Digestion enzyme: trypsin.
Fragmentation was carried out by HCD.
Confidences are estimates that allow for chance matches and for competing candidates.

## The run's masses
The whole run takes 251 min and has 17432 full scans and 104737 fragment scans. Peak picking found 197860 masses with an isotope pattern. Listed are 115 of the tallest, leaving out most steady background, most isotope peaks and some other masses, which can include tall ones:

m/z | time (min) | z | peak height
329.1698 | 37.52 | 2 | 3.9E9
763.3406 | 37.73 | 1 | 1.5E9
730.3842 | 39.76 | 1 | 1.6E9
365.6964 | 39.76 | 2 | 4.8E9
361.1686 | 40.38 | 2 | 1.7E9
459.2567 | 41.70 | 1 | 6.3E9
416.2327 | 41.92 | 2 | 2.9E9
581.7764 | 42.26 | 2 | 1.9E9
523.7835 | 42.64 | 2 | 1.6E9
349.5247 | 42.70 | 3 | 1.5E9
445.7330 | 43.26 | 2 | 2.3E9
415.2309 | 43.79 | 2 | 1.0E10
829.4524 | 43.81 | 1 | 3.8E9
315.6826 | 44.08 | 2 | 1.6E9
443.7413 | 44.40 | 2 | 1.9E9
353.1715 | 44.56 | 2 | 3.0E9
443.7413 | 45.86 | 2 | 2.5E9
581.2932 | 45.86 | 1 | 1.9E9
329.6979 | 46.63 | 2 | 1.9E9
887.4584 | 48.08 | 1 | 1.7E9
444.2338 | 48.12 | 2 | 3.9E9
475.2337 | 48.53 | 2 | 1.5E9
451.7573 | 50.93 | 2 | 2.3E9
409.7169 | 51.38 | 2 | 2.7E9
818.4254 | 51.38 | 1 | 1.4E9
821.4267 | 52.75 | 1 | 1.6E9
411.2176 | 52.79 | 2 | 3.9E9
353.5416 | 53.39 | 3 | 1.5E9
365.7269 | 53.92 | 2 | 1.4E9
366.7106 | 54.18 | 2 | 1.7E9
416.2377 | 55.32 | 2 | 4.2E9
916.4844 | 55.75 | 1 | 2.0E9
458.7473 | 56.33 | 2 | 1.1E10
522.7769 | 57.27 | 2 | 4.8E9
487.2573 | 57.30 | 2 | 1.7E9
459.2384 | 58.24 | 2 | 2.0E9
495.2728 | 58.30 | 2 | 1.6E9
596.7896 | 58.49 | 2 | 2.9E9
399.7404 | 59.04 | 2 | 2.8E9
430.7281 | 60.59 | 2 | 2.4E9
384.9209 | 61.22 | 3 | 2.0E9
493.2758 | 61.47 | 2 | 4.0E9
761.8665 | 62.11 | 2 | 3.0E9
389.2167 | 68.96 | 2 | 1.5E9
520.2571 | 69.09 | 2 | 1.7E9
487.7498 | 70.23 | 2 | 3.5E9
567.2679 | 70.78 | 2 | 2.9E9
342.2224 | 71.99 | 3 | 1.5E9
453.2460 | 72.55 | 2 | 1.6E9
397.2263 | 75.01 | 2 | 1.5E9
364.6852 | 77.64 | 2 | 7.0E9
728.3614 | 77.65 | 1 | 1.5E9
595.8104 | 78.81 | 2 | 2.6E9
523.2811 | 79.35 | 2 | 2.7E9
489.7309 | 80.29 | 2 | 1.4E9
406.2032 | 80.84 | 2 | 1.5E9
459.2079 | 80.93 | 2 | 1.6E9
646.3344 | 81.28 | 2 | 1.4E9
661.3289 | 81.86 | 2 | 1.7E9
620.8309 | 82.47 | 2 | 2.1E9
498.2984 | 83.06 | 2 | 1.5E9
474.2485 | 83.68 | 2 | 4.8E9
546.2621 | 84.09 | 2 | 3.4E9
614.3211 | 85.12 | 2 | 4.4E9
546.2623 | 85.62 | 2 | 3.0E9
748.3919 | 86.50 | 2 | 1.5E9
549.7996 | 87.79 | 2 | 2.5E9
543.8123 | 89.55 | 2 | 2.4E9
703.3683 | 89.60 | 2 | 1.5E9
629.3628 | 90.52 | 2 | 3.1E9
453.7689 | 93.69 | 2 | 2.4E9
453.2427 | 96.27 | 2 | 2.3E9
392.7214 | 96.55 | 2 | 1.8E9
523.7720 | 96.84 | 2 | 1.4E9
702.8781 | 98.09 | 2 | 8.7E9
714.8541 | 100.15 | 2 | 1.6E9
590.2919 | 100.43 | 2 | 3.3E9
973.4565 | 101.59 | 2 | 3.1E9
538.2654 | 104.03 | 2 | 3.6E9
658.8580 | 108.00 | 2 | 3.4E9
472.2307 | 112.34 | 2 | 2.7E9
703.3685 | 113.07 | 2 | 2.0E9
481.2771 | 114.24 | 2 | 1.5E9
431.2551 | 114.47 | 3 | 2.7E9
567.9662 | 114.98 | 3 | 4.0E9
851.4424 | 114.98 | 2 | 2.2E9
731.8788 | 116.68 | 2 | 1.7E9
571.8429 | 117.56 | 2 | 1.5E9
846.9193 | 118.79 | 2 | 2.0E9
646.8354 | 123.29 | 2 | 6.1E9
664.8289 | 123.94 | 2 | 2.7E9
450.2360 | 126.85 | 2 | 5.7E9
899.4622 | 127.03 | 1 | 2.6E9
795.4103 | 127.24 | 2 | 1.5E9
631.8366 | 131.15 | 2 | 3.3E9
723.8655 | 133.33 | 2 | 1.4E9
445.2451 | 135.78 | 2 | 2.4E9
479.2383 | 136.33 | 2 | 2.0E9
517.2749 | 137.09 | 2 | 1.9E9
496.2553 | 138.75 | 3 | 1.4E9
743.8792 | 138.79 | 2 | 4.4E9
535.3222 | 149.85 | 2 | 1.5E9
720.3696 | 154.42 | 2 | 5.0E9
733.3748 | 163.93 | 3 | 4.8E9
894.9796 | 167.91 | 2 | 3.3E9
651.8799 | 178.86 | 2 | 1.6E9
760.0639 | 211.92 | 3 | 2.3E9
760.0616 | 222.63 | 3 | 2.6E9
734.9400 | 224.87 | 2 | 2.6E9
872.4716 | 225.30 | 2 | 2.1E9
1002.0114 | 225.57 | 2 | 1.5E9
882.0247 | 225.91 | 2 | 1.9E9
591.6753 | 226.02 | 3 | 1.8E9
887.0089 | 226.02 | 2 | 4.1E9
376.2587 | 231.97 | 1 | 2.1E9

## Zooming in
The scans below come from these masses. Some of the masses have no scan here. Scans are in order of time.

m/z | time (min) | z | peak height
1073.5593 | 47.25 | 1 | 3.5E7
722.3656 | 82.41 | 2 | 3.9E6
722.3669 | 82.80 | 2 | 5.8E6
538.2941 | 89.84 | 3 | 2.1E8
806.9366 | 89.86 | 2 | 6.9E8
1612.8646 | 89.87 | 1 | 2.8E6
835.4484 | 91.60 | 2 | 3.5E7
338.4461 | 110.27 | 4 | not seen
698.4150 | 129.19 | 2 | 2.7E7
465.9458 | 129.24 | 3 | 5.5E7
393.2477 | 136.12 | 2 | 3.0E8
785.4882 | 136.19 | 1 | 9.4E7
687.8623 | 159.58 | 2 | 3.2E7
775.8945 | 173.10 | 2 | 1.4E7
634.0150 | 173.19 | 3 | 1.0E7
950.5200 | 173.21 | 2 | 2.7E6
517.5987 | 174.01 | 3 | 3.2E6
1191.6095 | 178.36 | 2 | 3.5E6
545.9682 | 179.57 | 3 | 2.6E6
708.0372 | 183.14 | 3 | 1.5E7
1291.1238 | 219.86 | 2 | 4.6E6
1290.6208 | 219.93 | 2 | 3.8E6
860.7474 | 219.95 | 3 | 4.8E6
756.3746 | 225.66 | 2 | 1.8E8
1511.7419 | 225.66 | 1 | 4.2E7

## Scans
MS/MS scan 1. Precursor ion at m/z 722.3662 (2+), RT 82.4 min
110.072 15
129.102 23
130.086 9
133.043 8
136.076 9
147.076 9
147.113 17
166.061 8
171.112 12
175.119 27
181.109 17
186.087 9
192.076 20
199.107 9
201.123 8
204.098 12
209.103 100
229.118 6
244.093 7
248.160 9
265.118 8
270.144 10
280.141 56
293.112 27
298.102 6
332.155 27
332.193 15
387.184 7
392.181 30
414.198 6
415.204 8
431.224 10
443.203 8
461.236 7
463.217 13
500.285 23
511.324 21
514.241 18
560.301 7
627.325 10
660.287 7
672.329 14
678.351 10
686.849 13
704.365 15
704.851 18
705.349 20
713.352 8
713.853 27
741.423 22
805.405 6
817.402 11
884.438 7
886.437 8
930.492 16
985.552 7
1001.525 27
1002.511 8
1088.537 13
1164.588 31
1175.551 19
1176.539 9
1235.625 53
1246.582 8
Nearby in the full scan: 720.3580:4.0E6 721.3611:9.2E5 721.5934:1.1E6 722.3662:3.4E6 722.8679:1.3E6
Shortlist:
- AHAYALEQVEGQK | near certain
Peak annotations:
H immonium 110.072
y(1)-H2O+ 129.102
y(1)-NH3+ 130.086
Y immonium 136.076
y(1)+ 147.113
a(2)+ 181.109
int(GQ) 186.087
int(VE-CO) 201.123
b(2)+ 209.103
int(VE) 229.118
b(3)+ 280.141
y(3)+ 332.193
int(QVEG) 414.198
a(4)+ 415.204
b(4)+ 443.203
y(4)+ 461.236
b(5)+ 514.241
y(5)+ 560.301
b(6)+ 627.325
y(12)++ 686.849
prec-NH3++ 713.853
y(7)+ 817.402
y(8)+ 930.492
y(9)+ 1001.525
y(10)+ 1164.588
y(11)+ 1235.625

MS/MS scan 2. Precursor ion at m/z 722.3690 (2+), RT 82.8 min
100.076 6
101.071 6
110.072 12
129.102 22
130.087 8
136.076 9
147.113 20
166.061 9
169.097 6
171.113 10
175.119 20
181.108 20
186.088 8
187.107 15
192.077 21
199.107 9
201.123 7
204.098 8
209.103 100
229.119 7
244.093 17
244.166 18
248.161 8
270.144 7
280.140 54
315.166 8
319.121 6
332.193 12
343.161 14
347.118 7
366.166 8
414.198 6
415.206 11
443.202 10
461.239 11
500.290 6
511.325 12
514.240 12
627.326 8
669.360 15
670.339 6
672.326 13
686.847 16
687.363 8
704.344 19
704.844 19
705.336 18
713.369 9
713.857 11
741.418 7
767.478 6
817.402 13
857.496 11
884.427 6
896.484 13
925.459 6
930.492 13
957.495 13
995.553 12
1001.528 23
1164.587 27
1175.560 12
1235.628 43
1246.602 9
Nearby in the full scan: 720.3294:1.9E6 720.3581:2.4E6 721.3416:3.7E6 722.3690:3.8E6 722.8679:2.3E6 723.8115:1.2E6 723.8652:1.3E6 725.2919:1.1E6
The same precursor as scan 1 and at about the same time. The peaks in common include that scan's y(3)+, y(4)+, y(7)+, y(8)+, y(9)+, y(10)+, y(11)+ and y(12)++.
Shortlist:
- AHAYALEQVEGQK | near certain
Peak annotations:
Q immonium 101.071
H immonium 110.072
y(1)-H2O+ 129.102
y(1)-NH3+ 130.087
Y immonium 136.076
y(1)+ 147.113
a(2)+ 181.108
int(GQ) 186.088
int(VE-CO) 201.123
b(2)+ 209.103
int(VE) 229.119
b(3)+ 280.140
y(3)-NH3+ 315.166
y(3)+ 332.193
int(QVEG) 414.198
a(4)+ 415.206
b(4)+ 443.202
y(4)+ 461.239
b(5)+ 514.240
b(6)+ 627.326
y(12)++ 686.847
prec-NH3++ 713.857
y(7)+ 817.402
b(8)+ 884.427
y(8)+ 930.492
y(9)+ 1001.528
y(10)+ 1164.587
y(11)+ 1235.628

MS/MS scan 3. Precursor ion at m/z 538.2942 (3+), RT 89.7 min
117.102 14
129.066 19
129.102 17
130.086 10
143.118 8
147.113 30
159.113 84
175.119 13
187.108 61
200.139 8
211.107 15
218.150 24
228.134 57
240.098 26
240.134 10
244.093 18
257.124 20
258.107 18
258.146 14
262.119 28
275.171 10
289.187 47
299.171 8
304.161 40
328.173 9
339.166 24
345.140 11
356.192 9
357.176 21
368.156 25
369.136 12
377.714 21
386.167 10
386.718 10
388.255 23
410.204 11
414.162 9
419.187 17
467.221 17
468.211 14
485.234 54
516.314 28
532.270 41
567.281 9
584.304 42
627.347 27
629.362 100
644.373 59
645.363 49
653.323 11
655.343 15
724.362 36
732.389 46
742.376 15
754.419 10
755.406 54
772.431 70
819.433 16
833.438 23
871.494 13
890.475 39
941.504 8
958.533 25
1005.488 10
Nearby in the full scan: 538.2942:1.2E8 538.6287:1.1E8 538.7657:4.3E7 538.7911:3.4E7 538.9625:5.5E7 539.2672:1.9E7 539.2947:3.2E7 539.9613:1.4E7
Shortlist:
- VQEQVASVQQQVAAK | near certain
Peak annotations:
y(1)-H2O+ 129.102
y(1)-NH3+ 130.086
y(1)+ 147.113
int(SV-CO) 159.113
int(SV) 187.108
a(2)+ 200.139
b(2)-NH3+ 211.107
y(2)+ 218.150
b(2)+ 228.134
int(QE-H2O) 240.098
int(VAS-H2O) 240.134
int(QQ) 257.124
int(QE) 258.107
int(VAS) 258.146
y(3)+ 289.187
int(QVA) 299.171
b(3)-H2O+ 339.166
int(VQQ) 356.192
b(3)+ 357.176
int(QEQ-H2O) 368.156
int(QEQ) 386.167
y(7)++ 386.718
y(4)+ 388.255
b(4)-H2O+ 467.221
b(4)-NH3+ 468.211
b(4)+ 485.234
y(5)+ 516.314
b(5)-NH3+ 567.281
b(5)+ 584.304
y(6)-NH3+ 627.347
y(6)+ 644.373
b(6)+ 655.343
b(7)-H2O+ 724.362
b(7)+ 742.376
y(7)-NH3+ 755.406
y(7)+ 772.431
y(8)+ 871.494
y(9)-NH3+ 941.504
y(9)+ 958.533

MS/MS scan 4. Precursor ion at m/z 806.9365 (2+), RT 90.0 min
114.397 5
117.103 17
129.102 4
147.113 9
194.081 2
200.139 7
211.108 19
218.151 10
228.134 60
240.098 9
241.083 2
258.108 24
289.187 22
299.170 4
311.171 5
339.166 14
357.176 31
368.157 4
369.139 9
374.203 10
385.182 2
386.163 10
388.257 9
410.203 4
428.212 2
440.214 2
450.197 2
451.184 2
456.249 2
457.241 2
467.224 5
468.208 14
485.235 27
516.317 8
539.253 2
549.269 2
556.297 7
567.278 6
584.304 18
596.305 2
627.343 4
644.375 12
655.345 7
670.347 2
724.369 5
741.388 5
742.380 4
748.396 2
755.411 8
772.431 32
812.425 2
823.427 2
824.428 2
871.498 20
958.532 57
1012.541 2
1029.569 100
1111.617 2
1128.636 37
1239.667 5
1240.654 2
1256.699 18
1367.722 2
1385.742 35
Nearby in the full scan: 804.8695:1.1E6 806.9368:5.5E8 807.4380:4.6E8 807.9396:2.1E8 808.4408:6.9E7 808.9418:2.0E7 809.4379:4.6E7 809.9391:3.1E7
Same neutral mass as scan 3, in a different charge state and at about the same time. Shared peaks include that scan's y(2)+, y(3)+, y(4)+, y(5)+, y(6)+, y(7)+, y(8)+ and y(9)+.
Shortlist:
- VQEQVASVQQQVAAK | near certain
Peak annotations:
y(1)-H2O+ 129.102
y(1)+ 147.113
a(2)+ 200.139
b(2)-NH3+ 211.108
y(2)+ 218.151
b(2)+ 228.134
int(QE-H2O) 240.098
int(QE) 258.108
y(3)+ 289.187
int(QVA) 299.170
b(3)-H2O+ 339.166
b(3)+ 357.176
int(QEQ-H2O) 368.157
int(QQQ) 385.182
int(QEQ) 386.163
y(4)+ 388.257
int(EQVA) 428.212
a(4)+ 457.241
b(4)-H2O+ 467.224
b(4)-NH3+ 468.208
b(4)+ 485.235
y(5)+ 516.317
b(5)-NH3+ 567.278
b(5)+ 584.304
y(6)-NH3+ 627.343
y(6)+ 644.375
b(6)+ 655.345
b(7)-H2O+ 724.369
b(7)+ 742.380
y(14)-H2O++ 748.396
y(7)-NH3+ 755.411
y(7)+ 772.431
b(8)-H2O+ 823.427
y(8)+ 871.498
y(9)+ 958.532
y(10)-NH3+ 1012.541
y(10)+ 1029.569
y(11)-NH3+ 1111.617
y(11)+ 1128.636
y(12)-NH3+ 1239.667
y(12)-NH3+ M+1 1240.654
y(12)+ 1256.699
y(13)-H2O+ 1367.722
y(13)+ 1385.742

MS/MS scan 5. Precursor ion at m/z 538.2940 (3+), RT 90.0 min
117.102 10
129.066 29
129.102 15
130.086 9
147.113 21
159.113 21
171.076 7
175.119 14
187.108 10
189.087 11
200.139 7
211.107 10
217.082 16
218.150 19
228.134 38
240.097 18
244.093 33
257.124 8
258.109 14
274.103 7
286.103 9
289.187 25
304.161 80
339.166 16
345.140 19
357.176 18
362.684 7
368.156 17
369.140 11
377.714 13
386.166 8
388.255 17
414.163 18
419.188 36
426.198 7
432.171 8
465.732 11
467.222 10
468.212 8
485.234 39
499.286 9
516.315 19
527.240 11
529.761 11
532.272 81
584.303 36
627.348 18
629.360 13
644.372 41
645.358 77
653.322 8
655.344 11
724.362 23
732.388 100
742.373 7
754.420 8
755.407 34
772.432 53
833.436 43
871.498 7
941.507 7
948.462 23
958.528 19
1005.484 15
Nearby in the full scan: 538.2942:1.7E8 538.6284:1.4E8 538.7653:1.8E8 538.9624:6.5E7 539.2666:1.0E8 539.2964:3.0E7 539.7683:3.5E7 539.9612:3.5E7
Same precursor as scan 3 and at about the same time. Shared peaks include that scan's y(2)+, y(3)+, y(4)+, y(5)+, y(6)+, y(7)+, y(8)+ and y(9)+.
Shortlist:
- VQEQVASVQQQVAAK | near certain
Peak annotations:
y(1)-H2O+ 129.102
y(1)-NH3+ 130.086
y(1)+ 147.113
int(SV-CO) 159.113
int(SV) 187.108
a(2)+ 200.139
b(2)-NH3+ 211.107
y(2)+ 218.150
b(2)+ 228.134
int(QE-H2O) 240.097
int(QQ) 257.124
int(QE) 258.109
y(3)+ 289.187
b(3)-H2O+ 339.166
b(3)+ 357.176
int(QEQ-H2O) 368.156
int(QEQ) 386.166
y(4)+ 388.255
b(4)-H2O+ 467.222
b(4)-NH3+ 468.212
b(4)+ 485.234
y(5)-NH3+ 499.286
y(5)+ 516.315
b(5)+ 584.303
y(6)-NH3+ 627.348
y(6)+ 644.372
b(6)+ 655.344
b(7)-H2O+ 724.362
b(7)+ 742.373
y(7)-NH3+ 755.407
y(7)+ 772.432
y(8)+ 871.498
y(9)-NH3+ 941.507
y(9)+ 958.528

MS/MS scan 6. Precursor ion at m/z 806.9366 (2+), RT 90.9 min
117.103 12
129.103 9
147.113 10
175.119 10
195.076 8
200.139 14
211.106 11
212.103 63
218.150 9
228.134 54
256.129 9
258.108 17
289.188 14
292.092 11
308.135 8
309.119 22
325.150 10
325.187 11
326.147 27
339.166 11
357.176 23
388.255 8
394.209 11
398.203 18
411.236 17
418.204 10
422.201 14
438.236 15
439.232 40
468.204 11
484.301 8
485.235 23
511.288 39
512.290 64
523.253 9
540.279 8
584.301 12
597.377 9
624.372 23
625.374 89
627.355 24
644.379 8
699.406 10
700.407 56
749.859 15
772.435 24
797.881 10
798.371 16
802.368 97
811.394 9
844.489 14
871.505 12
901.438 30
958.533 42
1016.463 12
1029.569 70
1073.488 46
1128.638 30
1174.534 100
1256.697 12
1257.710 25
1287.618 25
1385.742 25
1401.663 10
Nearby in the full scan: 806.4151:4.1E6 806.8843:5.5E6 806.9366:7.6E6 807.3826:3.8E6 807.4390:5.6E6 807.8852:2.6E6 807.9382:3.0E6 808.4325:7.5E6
The same precursor as scan 4. Recurring here: scan 4's y(6)+, y(7)+, y(8)+, y(9)+, y(10)+, y(11)+, y(12)+ and y(13)+.
Shortlist:
- VQEQVASVQQQVAAK | near certain
Peak annotations:
y(1)-H2O+ 129.103
y(1)+ 147.113
a(2)+ 200.139
b(2)-NH3+ 211.106
y(2)+ 218.150
b(2)+ 228.134
y(3)+ 289.188
b(3)-H2O+ 339.166
b(3)+ 357.176
y(4)+ 388.255
b(4)-NH3+ 468.204
b(4)+ 485.235
b(5)+ 584.301
y(6)-NH3+ 627.355
y(6)+ 644.379
y(7)+ 772.435
y(8)+ 871.505
y(9)+ 958.533
y(10)+ 1029.569
y(11)+ 1128.638
y(12)+ 1256.697
y(13)+ 1385.742

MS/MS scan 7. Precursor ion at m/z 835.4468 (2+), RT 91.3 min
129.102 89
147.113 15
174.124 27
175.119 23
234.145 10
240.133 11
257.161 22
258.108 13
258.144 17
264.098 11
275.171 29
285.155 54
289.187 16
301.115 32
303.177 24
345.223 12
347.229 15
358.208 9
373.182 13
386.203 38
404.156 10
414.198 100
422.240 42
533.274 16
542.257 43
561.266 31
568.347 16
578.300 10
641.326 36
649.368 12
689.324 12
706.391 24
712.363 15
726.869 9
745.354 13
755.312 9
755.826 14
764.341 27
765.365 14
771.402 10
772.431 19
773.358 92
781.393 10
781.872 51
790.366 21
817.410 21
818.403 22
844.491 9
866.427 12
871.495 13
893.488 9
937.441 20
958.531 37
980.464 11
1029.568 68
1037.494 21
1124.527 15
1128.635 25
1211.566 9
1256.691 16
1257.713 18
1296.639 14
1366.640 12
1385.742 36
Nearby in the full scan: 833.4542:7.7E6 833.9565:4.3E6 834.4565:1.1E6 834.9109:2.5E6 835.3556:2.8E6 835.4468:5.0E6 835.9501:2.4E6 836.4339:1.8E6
Relative to scan 3, this peptide measures about 57.02 Da heavier. Recurring here: scan 3's y(1)+, y(3)+, y(7)+, y(8)+ and y(9)+. Shifted by that mass: scan 3's b(2)+ to 285.155, b(3)+ to 414.198, b(4)+ to 542.257, b(5)+ to 641.326, b(6)+ to 712.363.
Shortlist:
- (cam)-VQEQVASVQQQVAAK | likely
Peak annotations:
a(1)+ 129.102
y(1)+ 147.113
int(VAS-H2O) 240.133
a(2)+ 257.161
int(QE) 258.108
int(VAS) 258.144
b(2)+ 285.155
y(3)+ 289.187
a(3)+ 386.203
b(3)+ 414.198
b(4)+ 542.257
b(5)+ 641.326
b(6)+ 712.363
y(7)+ 772.431
y(8)+ 871.495
y(9)+ 958.531
y(10)+ 1029.568
y(11)+ 1128.635
y(12)+ 1256.691
y(12)+ M+1 1257.713
y(13)+ 1385.742

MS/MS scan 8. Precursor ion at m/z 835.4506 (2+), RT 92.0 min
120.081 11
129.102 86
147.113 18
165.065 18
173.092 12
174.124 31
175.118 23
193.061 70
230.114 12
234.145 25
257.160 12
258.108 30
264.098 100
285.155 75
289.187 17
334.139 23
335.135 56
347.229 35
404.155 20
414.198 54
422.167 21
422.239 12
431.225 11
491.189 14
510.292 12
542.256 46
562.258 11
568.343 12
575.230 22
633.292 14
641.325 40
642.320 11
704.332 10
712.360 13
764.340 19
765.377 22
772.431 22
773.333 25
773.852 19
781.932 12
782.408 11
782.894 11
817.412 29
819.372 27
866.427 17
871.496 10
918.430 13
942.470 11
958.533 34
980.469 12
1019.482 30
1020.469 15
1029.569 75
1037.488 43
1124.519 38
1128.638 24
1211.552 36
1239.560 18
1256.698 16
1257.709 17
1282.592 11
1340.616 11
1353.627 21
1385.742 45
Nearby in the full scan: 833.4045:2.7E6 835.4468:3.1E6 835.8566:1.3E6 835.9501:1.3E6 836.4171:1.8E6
Against scan 3, this peptide measures about 57.03 Da heavier. Shared peaks include scan 3's y(1)+, y(3)+, y(7)+, y(8)+ and y(9)+. Shifted by that mass: that scan's b(2)+ to 285.155, b(3)+ to 414.198, b(4)+ to 542.256, b(5)+ to 641.325, b(6)+ to 712.360.
Shortlist:
- (cam)-VQEQVASVQQQVAAK | likely
Peak annotations:
a(1)+ 129.102
y(1)+ 147.113
a(2)+ 257.160
b(2)+ 285.155
y(3)+ 289.187
b(3)+ 414.198
b(4)+ 542.256
b(5)+ 641.325
b(5)+ M+1 642.320
b(6)+ 712.360
y(7)+ 772.431
y(8)+ 871.496
y(9)+ 958.533
y(10)+ 1029.569
y(11)+ 1128.638
y(12)+ 1256.698
y(12)+ M+1 1257.709
y(13)+ 1385.742

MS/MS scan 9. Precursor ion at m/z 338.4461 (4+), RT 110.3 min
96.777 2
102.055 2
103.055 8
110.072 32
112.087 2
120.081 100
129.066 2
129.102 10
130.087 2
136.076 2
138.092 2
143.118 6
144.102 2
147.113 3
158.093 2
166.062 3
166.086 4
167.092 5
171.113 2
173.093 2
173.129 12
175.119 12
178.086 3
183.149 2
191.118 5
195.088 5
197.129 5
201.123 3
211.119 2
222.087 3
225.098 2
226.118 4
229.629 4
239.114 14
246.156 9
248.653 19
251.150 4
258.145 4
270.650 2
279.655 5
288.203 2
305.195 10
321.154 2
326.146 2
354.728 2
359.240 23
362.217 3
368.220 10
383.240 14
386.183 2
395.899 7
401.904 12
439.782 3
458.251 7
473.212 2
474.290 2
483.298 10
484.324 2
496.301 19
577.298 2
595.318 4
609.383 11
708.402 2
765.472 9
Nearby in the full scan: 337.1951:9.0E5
Shortlist:
- FTHSLGVLHLAR | near certain
Peak annotations:
H immonium 110.072
R-NH3 immonium 112.087
F immonium 120.081
int(LG-CO) 143.118
y(1)-NH3+ 158.093
int(LG) 171.113
int(SL-CO) 173.129
y(1)+ 175.119
int(SL) 201.123
int(TH-CO) 211.119
int(HS) 225.098
int(TH) 239.114
y(2)+ 246.156
y(4)++ 248.653
int(LH) 251.150
int(SLG) 258.145
y(5)++ 305.195
int(THS) 326.146
y(6)++ 354.728
y(3)+ 359.240
y(10)+++ 368.220
y(7)++ 383.240
b(3)+ 386.183
y(11)+++ 401.904
y(8)++ 439.782
b(4)+ 473.212
y(9)-H2O++ 474.290
y(9)++ 483.298
y(4)+ 496.301
y(5)+ 609.383
y(7)+ 765.472

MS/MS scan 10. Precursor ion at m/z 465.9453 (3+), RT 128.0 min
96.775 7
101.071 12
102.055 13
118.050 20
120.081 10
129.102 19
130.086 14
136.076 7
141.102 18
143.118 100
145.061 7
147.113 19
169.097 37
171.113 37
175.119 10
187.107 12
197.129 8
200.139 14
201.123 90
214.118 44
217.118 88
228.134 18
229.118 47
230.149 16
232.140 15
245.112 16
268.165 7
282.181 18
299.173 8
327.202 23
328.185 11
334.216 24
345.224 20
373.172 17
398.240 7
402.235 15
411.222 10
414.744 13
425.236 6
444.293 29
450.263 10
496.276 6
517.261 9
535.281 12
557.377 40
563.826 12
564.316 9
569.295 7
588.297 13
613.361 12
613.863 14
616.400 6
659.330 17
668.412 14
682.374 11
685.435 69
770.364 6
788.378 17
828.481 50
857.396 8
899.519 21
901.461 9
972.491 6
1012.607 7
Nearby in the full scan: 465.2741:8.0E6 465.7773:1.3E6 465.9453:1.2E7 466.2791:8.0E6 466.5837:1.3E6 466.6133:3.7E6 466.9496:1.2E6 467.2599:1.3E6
Shortlist:
- AVVNLAPDKDLLK | near certain
Peak annotations:
y(1)-H2O+ 129.102
y(1)-NH3+ 130.086
a(2)+ 143.118
y(1)+ 147.113
b(2)+ 171.113
int(LAP) 282.181
int(NLA) 299.173
int(VNL) 327.202
int(VNLA) 398.240
y(7)++ 414.744
y(8)++ 450.263
y(10)++ 563.826
int(PDKDL) 569.295
y(11)++ 613.361
y(11)++ M+1 613.863
y(5)+ 616.400
int(PDKDLL) 682.374
y(7)+ 828.481
y(8)+ 899.519
y(9)+ 1012.607

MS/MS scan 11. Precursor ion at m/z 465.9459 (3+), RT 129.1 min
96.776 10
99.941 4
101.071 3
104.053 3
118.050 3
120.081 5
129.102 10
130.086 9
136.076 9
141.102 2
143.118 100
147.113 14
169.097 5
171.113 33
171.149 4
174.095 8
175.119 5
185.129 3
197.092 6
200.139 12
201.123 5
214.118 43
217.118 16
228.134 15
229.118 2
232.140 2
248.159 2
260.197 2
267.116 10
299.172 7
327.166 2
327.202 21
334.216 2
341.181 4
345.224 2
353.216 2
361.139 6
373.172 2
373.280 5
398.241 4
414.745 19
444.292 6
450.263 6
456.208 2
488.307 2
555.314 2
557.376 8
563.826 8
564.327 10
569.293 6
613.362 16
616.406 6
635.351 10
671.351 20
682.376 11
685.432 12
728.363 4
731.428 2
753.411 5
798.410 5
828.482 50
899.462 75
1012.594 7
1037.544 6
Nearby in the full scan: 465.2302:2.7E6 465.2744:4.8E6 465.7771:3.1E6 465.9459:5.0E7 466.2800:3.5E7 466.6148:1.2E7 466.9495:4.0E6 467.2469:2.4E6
Same precursor as scan 10. Shared peaks include that scan's y(1)+, y(5)+, y(7)+, y(7)++, y(8)++, y(9)+, y(10)++ and y(11)++.
Shortlist:
- AVVNLAPDKDLLK | near certain
Peak annotations:
y(1)-H2O+ 129.102
y(1)-NH3+ 130.086
int(AP-CO) 141.102
a(2)+ 143.118
y(1)+ 147.113
int(AP) 169.097
b(2)+ 171.113
int(LA) 185.129
int(NL-CO) 200.139
int(DL-CO) 201.123
int(VN) 214.118
int(NL) 228.134
int(DL) 229.118
y(2)+ 260.197
int(NLA) 299.172
int(VNL) 327.202
int(PDK) 341.181
y(3)+ 373.280
int(VNLA) 398.241
y(7)++ 414.745
y(8)++ 450.263
int(PDKD) 456.208
y(4)+ 488.307
y(10)-NH3++ 555.314
y(10)++ 563.826
y(10)++ M+1 564.327
int(PDKDL) 569.293
y(11)++ 613.362
y(5)+ 616.406
int(PDKDLL) 682.376
y(6)+ 731.428
y(7)+ 828.482
y(9)+ 1012.594

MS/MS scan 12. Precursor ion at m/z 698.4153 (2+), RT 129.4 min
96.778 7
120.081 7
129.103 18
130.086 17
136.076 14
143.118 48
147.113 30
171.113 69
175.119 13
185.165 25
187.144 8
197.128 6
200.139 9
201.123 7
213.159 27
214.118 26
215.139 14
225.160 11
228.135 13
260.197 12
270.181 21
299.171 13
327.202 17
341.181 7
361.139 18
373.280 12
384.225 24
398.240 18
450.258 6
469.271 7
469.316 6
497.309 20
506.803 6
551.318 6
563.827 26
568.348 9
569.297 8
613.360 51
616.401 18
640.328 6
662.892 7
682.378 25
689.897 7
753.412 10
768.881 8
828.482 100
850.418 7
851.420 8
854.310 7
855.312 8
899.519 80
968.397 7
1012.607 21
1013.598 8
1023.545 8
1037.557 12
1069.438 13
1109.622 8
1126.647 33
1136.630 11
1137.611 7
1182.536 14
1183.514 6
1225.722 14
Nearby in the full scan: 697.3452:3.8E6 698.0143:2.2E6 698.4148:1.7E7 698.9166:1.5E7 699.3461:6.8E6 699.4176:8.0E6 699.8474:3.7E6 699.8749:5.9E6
Same neutral mass as scan 11, in a different charge state and at about the same time. The peaks in common include scan 11's y(2)+, y(3)+, y(5)+, y(7)+, y(8)++, y(9)+, y(10)++ and y(11)++.
Shortlist:
- AVVNLAPDKDLLK | near certain
Peak annotations:
y(1)-H2O+ 129.103
y(1)-NH3+ 130.086
a(2)+ 143.118
y(1)+ 147.113
b(2)+ 171.113
int(NL-CO) 200.139
int(VN) 214.118
int(NL) 228.135
y(2)+ 260.197
b(3)+ 270.181
int(NLA) 299.171
int(VNL) 327.202
int(PDK) 341.181
y(3)+ 373.280
b(4)+ 384.225
int(VNLA) 398.240
y(8)++ 450.258
a(5)+ 469.316
b(5)+ 497.309
y(9)++ 506.803
b(6)-NH3+ 551.318
y(10)++ 563.827
b(6)+ 568.348
int(PDKDL) 569.297
y(11)++ 613.360
y(5)+ 616.401
y(12)++ 662.892
int(PDKDLL) 682.378
prec-NH3++ 689.897
y(7)+ 828.482
y(8)+ 899.519
y(9)+ 1012.607
y(9)+ M+1 1013.598
b(10)+ 1023.545
y(10)-NH3+ 1109.622
y(10)+ 1126.647
b(11)+ 1136.630
y(11)+ 1225.722

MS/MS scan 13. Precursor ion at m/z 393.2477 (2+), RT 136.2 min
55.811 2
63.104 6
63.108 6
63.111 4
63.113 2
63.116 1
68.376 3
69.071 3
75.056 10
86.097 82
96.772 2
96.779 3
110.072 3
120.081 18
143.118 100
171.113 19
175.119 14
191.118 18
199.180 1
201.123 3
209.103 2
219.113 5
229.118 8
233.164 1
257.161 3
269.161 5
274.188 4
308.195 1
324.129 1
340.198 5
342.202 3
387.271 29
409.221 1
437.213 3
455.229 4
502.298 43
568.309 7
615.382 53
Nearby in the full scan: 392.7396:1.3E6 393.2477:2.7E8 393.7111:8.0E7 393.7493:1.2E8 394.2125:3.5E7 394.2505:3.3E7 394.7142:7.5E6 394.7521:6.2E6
Shortlist:
- GIIDLVR | near certain
Peak annotations:
L/I immonium 86.097
a(2)+ 143.118
b(2)+ 171.113
y(1)+ 175.119
int(ID-CO) 201.123
int(ID) 229.118
y(2)-NH3+ 257.161
y(2)+ 274.188
y(5)++ 308.195
int(IID) 342.202
y(3)+ 387.271
y(4)+ 502.298
y(5)+ 615.382

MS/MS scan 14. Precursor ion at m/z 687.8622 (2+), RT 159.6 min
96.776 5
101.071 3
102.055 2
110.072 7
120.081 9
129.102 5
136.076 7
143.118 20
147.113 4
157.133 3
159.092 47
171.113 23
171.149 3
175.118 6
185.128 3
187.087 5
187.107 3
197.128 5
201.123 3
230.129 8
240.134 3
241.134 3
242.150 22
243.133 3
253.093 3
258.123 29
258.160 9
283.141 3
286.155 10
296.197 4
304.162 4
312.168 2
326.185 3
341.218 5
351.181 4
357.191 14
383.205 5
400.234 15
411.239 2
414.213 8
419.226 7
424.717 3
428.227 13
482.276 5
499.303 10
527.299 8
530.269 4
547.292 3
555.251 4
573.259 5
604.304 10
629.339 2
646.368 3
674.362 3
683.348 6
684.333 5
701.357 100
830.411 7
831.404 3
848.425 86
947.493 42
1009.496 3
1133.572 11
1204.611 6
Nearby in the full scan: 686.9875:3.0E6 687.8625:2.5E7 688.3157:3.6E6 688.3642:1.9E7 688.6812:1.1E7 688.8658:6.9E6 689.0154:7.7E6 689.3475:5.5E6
Shortlist:
- GIAWVFPGQGSQK | near certain
Peak annotations:
Q immonium 101.071
F immonium 120.081
y(1)-H2O+ 129.102
a(2)+ 143.118
y(1)+ 147.113
int(IA-CO) 157.133
W immonium 159.092
b(2)+ 171.113
int(IA) 185.128
int(AW-CO) 230.129
b(3)+ 242.150
int(AW) 258.123
int(WV-CO) 258.160
int(PGQ) 283.141
int(WV) 286.155
y(7)++ 351.181
int(AWV) 357.191
a(4)+ 400.234
y(4)+ 419.226
y(8)++ 424.717
b(4)+ 428.227
a(5)+ 499.303
b(5)+ 527.299
int(WVFP) 530.269
int(PGQGSQ) 555.251
y(6)+ 604.304
a(6)+ 646.368
b(6)+ 674.362
y(7)-H2O+ 683.348
y(7)-NH3+ 684.333
y(7)+ 701.357
y(8)-H2O+ 830.411
y(8)-NH3+ 831.404
y(8)+ 848.425
y(9)+ 947.493
y(10)+ 1133.572
y(11)+ 1204.611

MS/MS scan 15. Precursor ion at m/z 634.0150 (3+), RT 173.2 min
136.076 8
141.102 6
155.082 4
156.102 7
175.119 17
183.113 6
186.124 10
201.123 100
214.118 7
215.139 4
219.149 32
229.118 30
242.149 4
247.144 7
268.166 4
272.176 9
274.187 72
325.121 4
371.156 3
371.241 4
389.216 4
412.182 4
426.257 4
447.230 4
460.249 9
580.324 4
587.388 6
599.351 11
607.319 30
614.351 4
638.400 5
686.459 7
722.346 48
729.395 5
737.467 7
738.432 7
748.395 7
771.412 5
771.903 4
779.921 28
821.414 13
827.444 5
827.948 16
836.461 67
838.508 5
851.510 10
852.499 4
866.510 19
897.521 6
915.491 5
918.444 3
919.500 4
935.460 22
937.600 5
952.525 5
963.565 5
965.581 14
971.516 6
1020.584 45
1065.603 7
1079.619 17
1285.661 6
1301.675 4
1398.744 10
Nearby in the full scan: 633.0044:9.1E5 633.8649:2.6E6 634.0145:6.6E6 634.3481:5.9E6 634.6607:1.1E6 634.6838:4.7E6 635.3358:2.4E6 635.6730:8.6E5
Shortlist:
- DIITRPGLVNVDFADVR | near certain
Peak annotations:
int(PG) 155.082
y(1)+ 175.119
int(VN-CO) 186.124
a(2)+ 201.123
int(VN) 214.118
int(IT) 215.139
b(2)+ 229.118
int(PGL) 268.166
y(2)+ 274.187
int(ITR) 371.241
y(3)+ 389.216
y(4)+ 460.249
b(5)+ 599.351
y(5)+ 607.319
y(6)+ 722.346
y(13)++ 729.395
y(14)-NH3++ 771.412
y(14)-NH3++ M+1 771.903
y(14)++ 779.921
y(7)+ 821.414
y(15)-NH3++ 827.948
y(15)++ 836.461
a(8)+ 838.508
b(8)+ 866.510
y(8)+ 935.460
b(9)+ 965.581
b(10)+ 1079.619
y(12)+ 1301.675

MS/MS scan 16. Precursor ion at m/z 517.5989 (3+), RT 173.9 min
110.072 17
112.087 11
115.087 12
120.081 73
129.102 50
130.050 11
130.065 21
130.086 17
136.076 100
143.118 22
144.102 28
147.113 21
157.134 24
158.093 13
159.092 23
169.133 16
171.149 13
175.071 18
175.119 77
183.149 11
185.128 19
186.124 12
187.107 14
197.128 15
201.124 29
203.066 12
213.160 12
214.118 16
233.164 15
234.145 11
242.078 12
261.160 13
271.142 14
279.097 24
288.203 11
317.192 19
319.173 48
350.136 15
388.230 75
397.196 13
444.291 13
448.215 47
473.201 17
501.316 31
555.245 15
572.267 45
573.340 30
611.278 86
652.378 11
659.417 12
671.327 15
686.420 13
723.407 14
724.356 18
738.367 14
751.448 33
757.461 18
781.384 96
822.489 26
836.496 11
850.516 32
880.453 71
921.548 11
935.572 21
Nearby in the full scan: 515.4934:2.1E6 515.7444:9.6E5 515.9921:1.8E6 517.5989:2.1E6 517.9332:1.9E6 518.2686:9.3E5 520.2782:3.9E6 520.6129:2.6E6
Shortlist:
- DSGVNVVVGLYEGSR | near certain
Peak annotations:
R-NH3 immonium 112.087
Y immonium 136.076
y(1)-NH3+ 158.093
a(2)+ 175.071
y(1)+ 175.119
int(VN-CO) 186.124
b(2)+ 203.066
int(VN) 214.118
b(3)-H2O+ 242.078
int(GVN) 271.142
y(3)+ 319.173
int(YEG) 350.136
y(4)+ 448.215
b(5)+ 473.201
b(6)-NH3+ 555.245
b(6)+ 572.267
y(5)+ 611.278
y(6)+ 724.356
y(7)+ 781.384
y(8)+ 880.453

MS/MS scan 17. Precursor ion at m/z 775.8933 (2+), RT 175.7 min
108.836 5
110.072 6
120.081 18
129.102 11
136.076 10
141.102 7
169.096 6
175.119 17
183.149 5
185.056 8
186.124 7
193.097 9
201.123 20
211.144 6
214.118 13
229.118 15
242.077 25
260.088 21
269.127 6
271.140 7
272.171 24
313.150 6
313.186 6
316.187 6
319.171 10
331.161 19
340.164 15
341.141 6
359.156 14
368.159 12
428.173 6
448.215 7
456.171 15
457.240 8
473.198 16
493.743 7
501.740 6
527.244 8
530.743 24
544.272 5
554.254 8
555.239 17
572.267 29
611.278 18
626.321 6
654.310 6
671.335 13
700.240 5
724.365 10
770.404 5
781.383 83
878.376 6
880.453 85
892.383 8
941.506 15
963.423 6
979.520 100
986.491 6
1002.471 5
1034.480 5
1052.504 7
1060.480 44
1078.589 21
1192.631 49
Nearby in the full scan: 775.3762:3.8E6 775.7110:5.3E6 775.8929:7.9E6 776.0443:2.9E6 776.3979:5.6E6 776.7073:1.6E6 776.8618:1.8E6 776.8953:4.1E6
The same neutral mass as scan 16, at another charge, but 2 min later. Shared peaks include scan 16's b(6)+, y(1)+, y(3)+, y(4)+, y(5)+, y(6)+, y(7)+ and y(8)+.
Shortlist:
- DSGVNVVVGLYEGSR | near certain
Peak annotations:
Y immonium 136.076
y(1)+ 175.119
b(2)-H2O+ 185.056
int(VN-CO) 186.124
int(VN) 214.118
b(3)-H2O+ 242.077
b(3)+ 260.088
int(GVN) 271.140
int(VNV) 313.186
y(3)+ 319.171
a(4)+ 331.161
b(4)-H2O+ 341.141
b(4)+ 359.156
y(4)+ 448.215
b(5)-NH3+ 456.171
b(5)+ 473.198
a(6)+ 544.272
b(6)-H2O+ 554.254
b(6)-NH3+ 555.239
b(6)+ 572.267
y(5)+ 611.278
b(7)-NH3+ 654.310
b(7)+ 671.335
y(6)+ 724.365
b(8)+ 770.404
y(7)+ 781.383
y(8)+ 880.453
y(9)+ 979.520
y(10)+ 1078.589
y(11)+ 1192.631

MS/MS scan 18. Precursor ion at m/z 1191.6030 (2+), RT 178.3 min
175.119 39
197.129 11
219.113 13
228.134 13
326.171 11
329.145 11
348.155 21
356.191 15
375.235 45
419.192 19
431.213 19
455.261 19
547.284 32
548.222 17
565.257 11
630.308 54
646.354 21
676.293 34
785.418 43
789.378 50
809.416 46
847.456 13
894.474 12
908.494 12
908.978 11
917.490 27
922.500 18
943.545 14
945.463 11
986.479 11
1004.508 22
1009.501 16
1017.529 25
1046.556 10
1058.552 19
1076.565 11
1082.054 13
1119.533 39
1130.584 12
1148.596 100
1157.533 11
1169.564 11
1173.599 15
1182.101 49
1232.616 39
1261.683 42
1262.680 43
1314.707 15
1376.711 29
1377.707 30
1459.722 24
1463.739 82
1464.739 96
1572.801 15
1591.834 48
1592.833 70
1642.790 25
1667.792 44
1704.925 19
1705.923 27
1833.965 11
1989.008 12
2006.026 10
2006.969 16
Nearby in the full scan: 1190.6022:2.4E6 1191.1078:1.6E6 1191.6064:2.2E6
Shortlist:
- AFEAEQLKDELPDIYVGDTVK at M+2 | near certain
Peak annotations:
b(2)+ 219.113
int(LPD) 326.171
int(AEQ) 329.145
b(3)+ 348.155
b(4)+ 419.192
b(5)+ 548.222
b(6)+ 676.293
b(7)+ 789.378
y(8)+ 894.474
y(16)-NH3++ 908.494
b(8)+ 917.490
y(9)+ 1009.501
b(18)++ 1017.529
prec-NH3++ 1182.101
y(13)+ 1463.739
y(13)+ M+1 1464.739
y(14)+ 1591.834
y(14)+ M+1 1592.833
y(15)+ 1704.925
y(15)+ M+1 1705.923

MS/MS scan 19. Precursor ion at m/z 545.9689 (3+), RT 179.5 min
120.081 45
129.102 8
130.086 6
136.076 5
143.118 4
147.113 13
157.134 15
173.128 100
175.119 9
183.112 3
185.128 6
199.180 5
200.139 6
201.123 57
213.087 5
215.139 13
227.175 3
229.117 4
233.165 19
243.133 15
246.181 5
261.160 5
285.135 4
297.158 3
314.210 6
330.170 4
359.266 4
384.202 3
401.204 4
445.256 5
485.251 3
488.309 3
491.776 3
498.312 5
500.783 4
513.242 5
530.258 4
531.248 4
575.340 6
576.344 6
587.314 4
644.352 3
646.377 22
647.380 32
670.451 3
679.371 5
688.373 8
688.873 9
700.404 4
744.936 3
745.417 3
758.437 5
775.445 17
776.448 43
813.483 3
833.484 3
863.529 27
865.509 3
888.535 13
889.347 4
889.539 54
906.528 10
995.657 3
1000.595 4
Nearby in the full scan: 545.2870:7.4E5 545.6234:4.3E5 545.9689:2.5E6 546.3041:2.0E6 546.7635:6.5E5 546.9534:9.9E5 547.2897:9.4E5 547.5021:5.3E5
Shortlist:
- FLEVFHPYLITTR | likely
- IDPSLKAEFFELVK | long shot
Peak annotations (first sequence):
F immonium 120.081
Y immonium 136.076
y(1)+ 175.119
a(2)+ 233.165
b(2)+ 261.160
y(8)-H2O++ 491.776
y(8)++ 500.783
y(11)-H2O++ 679.371
y(11)++ 688.373
y(11)++ M+1 688.873

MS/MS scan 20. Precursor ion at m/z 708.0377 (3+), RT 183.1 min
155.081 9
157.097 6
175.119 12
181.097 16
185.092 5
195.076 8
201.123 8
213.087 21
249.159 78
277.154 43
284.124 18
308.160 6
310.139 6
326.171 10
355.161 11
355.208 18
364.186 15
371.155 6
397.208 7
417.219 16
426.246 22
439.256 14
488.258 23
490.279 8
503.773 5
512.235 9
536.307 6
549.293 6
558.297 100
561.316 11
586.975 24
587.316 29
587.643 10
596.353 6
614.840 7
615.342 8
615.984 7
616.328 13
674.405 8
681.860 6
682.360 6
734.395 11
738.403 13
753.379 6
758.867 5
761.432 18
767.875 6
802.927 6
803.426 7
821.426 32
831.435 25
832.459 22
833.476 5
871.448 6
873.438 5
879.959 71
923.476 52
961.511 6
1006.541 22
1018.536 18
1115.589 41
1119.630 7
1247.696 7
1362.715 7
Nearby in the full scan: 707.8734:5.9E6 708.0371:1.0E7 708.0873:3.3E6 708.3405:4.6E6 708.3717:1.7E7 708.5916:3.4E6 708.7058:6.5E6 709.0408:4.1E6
Shortlist:
- YLSPGELDQIK(cam)SFVGAGQR | very likely
Peak annotations:
int(PG) 155.081
int(VG) 157.097
y(1)+ 175.119
int(SP) 185.092
int(LS) 201.123
a(2)+ 249.159
b(2)+ 277.154
int(PGE) 284.124
b(3)+ 364.186
int(SPGE) 371.155
int(PGEL) 397.208
y(5)+ 488.258
y(9)++ 503.773
int(PGELD) 512.235
y(16)+++ 586.975
y(16)+++ M+1 587.316
y(16)+++ M+2 587.643
y(11)-H2O++ 615.342
y(17)+++ 615.984
y(17)+++ M+1 616.328
y(12)++ 681.860
y(12)++ M+1 682.360
y(7)+ 734.395
y(13)++ 738.403
y(14)++ 802.927
y(14)++ M+1 803.426
y(8)+ 821.426
y(15)++ 831.435
y(16)-NH3++ 871.448
b(16)-NH3++ 873.438
y(16)++ 879.959
y(17)++ 923.476
y(9)+ 1006.541
y(10)+ 1119.630
y(11)+ 1247.696
y(12)+ 1362.715

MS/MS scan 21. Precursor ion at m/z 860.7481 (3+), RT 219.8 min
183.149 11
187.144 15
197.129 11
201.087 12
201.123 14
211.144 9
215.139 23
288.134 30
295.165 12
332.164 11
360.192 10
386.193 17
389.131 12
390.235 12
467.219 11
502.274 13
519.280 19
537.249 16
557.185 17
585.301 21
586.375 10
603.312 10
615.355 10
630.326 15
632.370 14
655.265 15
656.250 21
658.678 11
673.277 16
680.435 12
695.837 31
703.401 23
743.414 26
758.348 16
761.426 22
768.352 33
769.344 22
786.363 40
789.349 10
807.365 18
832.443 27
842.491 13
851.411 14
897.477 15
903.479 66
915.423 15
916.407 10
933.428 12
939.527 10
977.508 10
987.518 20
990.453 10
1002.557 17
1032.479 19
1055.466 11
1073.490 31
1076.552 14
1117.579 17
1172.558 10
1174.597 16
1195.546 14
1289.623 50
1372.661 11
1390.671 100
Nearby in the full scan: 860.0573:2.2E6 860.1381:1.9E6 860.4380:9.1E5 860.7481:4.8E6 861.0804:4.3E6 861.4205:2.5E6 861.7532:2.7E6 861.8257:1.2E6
Shortlist:
- QTGGDDVLFGTVTN(deam)GDVAEAIEAATK | near certain
Peak annotations:
int(AE) 201.087
int(TV) 201.123
int(TN(deam)GD) 389.131
y(4)+ 390.235
y(5)+ 519.280
b(6)-NH3+ 557.185
y(6)+ 632.370
b(7)-H2O+ 655.265
b(7)-NH3+ 656.250
b(7)+ 673.277
y(14)++ 695.837
y(7)+ 703.401
b(8)-H2O+ 768.352
b(8)-NH3+ 769.344
b(8)+ 786.363
y(8)+ 832.443
y(9)+ 903.479
b(9)-H2O+ 915.423
b(9)-NH3+ 916.407
b(9)+ 933.428
b(10)+ 990.453
y(10)+ 1002.557
b(11)-H2O+ 1073.490
y(11)+ 1117.579
b(12)-H2O+ 1172.558
y(12)+ 1174.597
y(13)+ 1289.623
y(14)-H2O+ 1372.661
y(14)+ 1390.671

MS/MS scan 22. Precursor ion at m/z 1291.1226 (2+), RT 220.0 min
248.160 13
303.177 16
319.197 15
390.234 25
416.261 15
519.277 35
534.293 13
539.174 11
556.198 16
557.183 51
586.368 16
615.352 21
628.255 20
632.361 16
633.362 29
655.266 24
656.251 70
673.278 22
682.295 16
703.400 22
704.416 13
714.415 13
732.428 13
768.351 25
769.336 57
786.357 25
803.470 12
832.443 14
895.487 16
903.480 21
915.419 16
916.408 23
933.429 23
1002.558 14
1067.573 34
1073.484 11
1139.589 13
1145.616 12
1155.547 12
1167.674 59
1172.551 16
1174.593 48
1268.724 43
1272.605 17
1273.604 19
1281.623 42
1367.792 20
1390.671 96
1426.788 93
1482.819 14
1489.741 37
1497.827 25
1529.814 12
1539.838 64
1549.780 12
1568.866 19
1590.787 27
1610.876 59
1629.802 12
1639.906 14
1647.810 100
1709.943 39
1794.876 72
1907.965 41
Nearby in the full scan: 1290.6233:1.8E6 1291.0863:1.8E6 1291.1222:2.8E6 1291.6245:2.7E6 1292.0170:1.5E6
Shortlist:
- QTGGDDVLFGTVTN(deam)GDVAEAIEAATK at M+1 | very likely
Peak annotations:
y(2)+ 248.160
y(3)+ 319.197
y(4)+ 390.234
y(5)+ 519.277
b(6)-H2O+ 556.198
b(6)-NH3+ 557.183
y(6)+ 632.361
y(6)+ M+1 633.362
b(7)-H2O+ 655.266
b(7)-NH3+ 656.251
b(7)+ 673.278
y(7)+ 703.400
b(8)-H2O+ 768.351
b(8)-NH3+ 769.336
b(8)+ 786.357
y(8)+ 832.443
y(9)+ 903.480
b(9)-H2O+ 915.419
b(9)-NH3+ 916.408
b(9)+ 933.429
b(11)-H2O+ 1073.484
b(12)-H2O+ 1172.551
y(12)+ 1174.593
y(13)-NH3+ 1272.605
b(13)-H2O+ 1273.604
prec-H2O++ 1281.623
y(14)+ 1390.671
y(15)+ 1489.741
y(16)+ 1590.787
y(17)-H2O+ 1629.802
y(17)+ 1647.810
y(18)+ 1794.876
y(19)+ 1907.965

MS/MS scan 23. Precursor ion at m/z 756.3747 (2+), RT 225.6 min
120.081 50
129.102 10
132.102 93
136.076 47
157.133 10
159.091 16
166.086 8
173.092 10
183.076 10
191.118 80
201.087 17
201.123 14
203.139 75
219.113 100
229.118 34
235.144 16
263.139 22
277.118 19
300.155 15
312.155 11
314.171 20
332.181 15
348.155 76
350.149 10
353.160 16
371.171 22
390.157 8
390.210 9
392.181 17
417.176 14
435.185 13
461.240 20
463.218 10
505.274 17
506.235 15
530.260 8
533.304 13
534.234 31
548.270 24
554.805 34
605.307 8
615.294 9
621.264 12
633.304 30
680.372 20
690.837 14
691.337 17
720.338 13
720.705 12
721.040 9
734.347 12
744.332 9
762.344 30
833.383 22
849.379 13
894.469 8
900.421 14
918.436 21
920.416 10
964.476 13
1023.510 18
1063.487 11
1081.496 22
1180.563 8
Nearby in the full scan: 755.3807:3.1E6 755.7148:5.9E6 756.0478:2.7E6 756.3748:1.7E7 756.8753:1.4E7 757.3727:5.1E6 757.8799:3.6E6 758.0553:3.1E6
Shortlist:
- AFELSPSWYVEAL | near certain
Peak annotations:
F immonium 120.081
y(1)+ 132.102
Y immonium 136.076
W immonium 159.091
int(EA-CO) 173.092
int(EA-H2O) 183.076
a(2)+ 191.118
int(EA) 201.087
int(LS) 201.123
y(2)+ 203.139
b(2)+ 219.113
int(VE) 229.118
int(YV-CO) 235.144
int(YV) 263.139
int(FE) 277.118
int(VEA) 300.155
y(3)-H2O+ 314.171
y(3)+ 332.181
b(3)+ 348.155
int(WY) 350.149
int(PSW-H2O) 353.160
int(PSW) 371.171
int(YVE) 392.181
b(4)+ 461.240
int(YVEA) 463.218
b(5)-H2O+ 530.260
int(PSWY) 534.234
b(5)+ 548.270
int(PSWYV) 633.304
int(PSWYVE) 762.344
b(8)-H2O+ 900.421
b(8)+ 918.436
y(8)+ 964.476
b(9)-H2O+ 1063.487
b(9)+ 1081.496
b(10)+ 1180.563

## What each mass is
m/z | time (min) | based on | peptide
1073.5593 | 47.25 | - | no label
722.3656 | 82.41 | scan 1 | AHAYALEQVEGQK
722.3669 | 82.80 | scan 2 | AHAYALEQVEGQK
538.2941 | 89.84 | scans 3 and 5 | VQEQVASVQQQVAAK
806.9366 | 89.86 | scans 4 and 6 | VQEQVASVQQQVAAK
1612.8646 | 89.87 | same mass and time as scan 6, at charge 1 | VQEQVASVQQQVAAK
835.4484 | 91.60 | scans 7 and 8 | (cam)-VQEQVASVQQQVAAK (uncertain)
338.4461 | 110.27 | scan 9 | FTHSLGVLHLAR
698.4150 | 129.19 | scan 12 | AVVNLAPDKDLLK
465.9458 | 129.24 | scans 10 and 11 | AVVNLAPDKDLLK
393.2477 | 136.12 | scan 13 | GIIDLVR
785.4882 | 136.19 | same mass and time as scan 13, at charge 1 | GIIDLVR
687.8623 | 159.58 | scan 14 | GIAWVFPGQGSQK
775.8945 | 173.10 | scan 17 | DSGVNVVVGLYEGSR
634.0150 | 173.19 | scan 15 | DIITRPGLVNVDFADVR
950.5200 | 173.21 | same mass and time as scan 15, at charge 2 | DIITRPGLVNVDFADVR
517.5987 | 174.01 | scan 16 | DSGVNVVVGLYEGSR
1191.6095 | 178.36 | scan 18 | AFEAEQLKDELPDIYVGDTVK at M+2
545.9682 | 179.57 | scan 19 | FLEVFHPYLITTR (uncertain)
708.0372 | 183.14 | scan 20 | YLSPGELDQIK(cam)SFVGAGQR
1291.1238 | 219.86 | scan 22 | QTGGDDVLFGTVTN(deam)GDVAEAIEAATK at M+1
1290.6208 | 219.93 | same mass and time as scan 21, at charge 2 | QTGGDDVLFGTVTN(deam)GDVAEAIEAATK
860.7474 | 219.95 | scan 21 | QTGGDDVLFGTVTN(deam)GDVAEAIEAATK
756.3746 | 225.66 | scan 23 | AFELSPSWYVEAL
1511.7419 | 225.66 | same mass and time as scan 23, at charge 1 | AFELSPSWYVEAL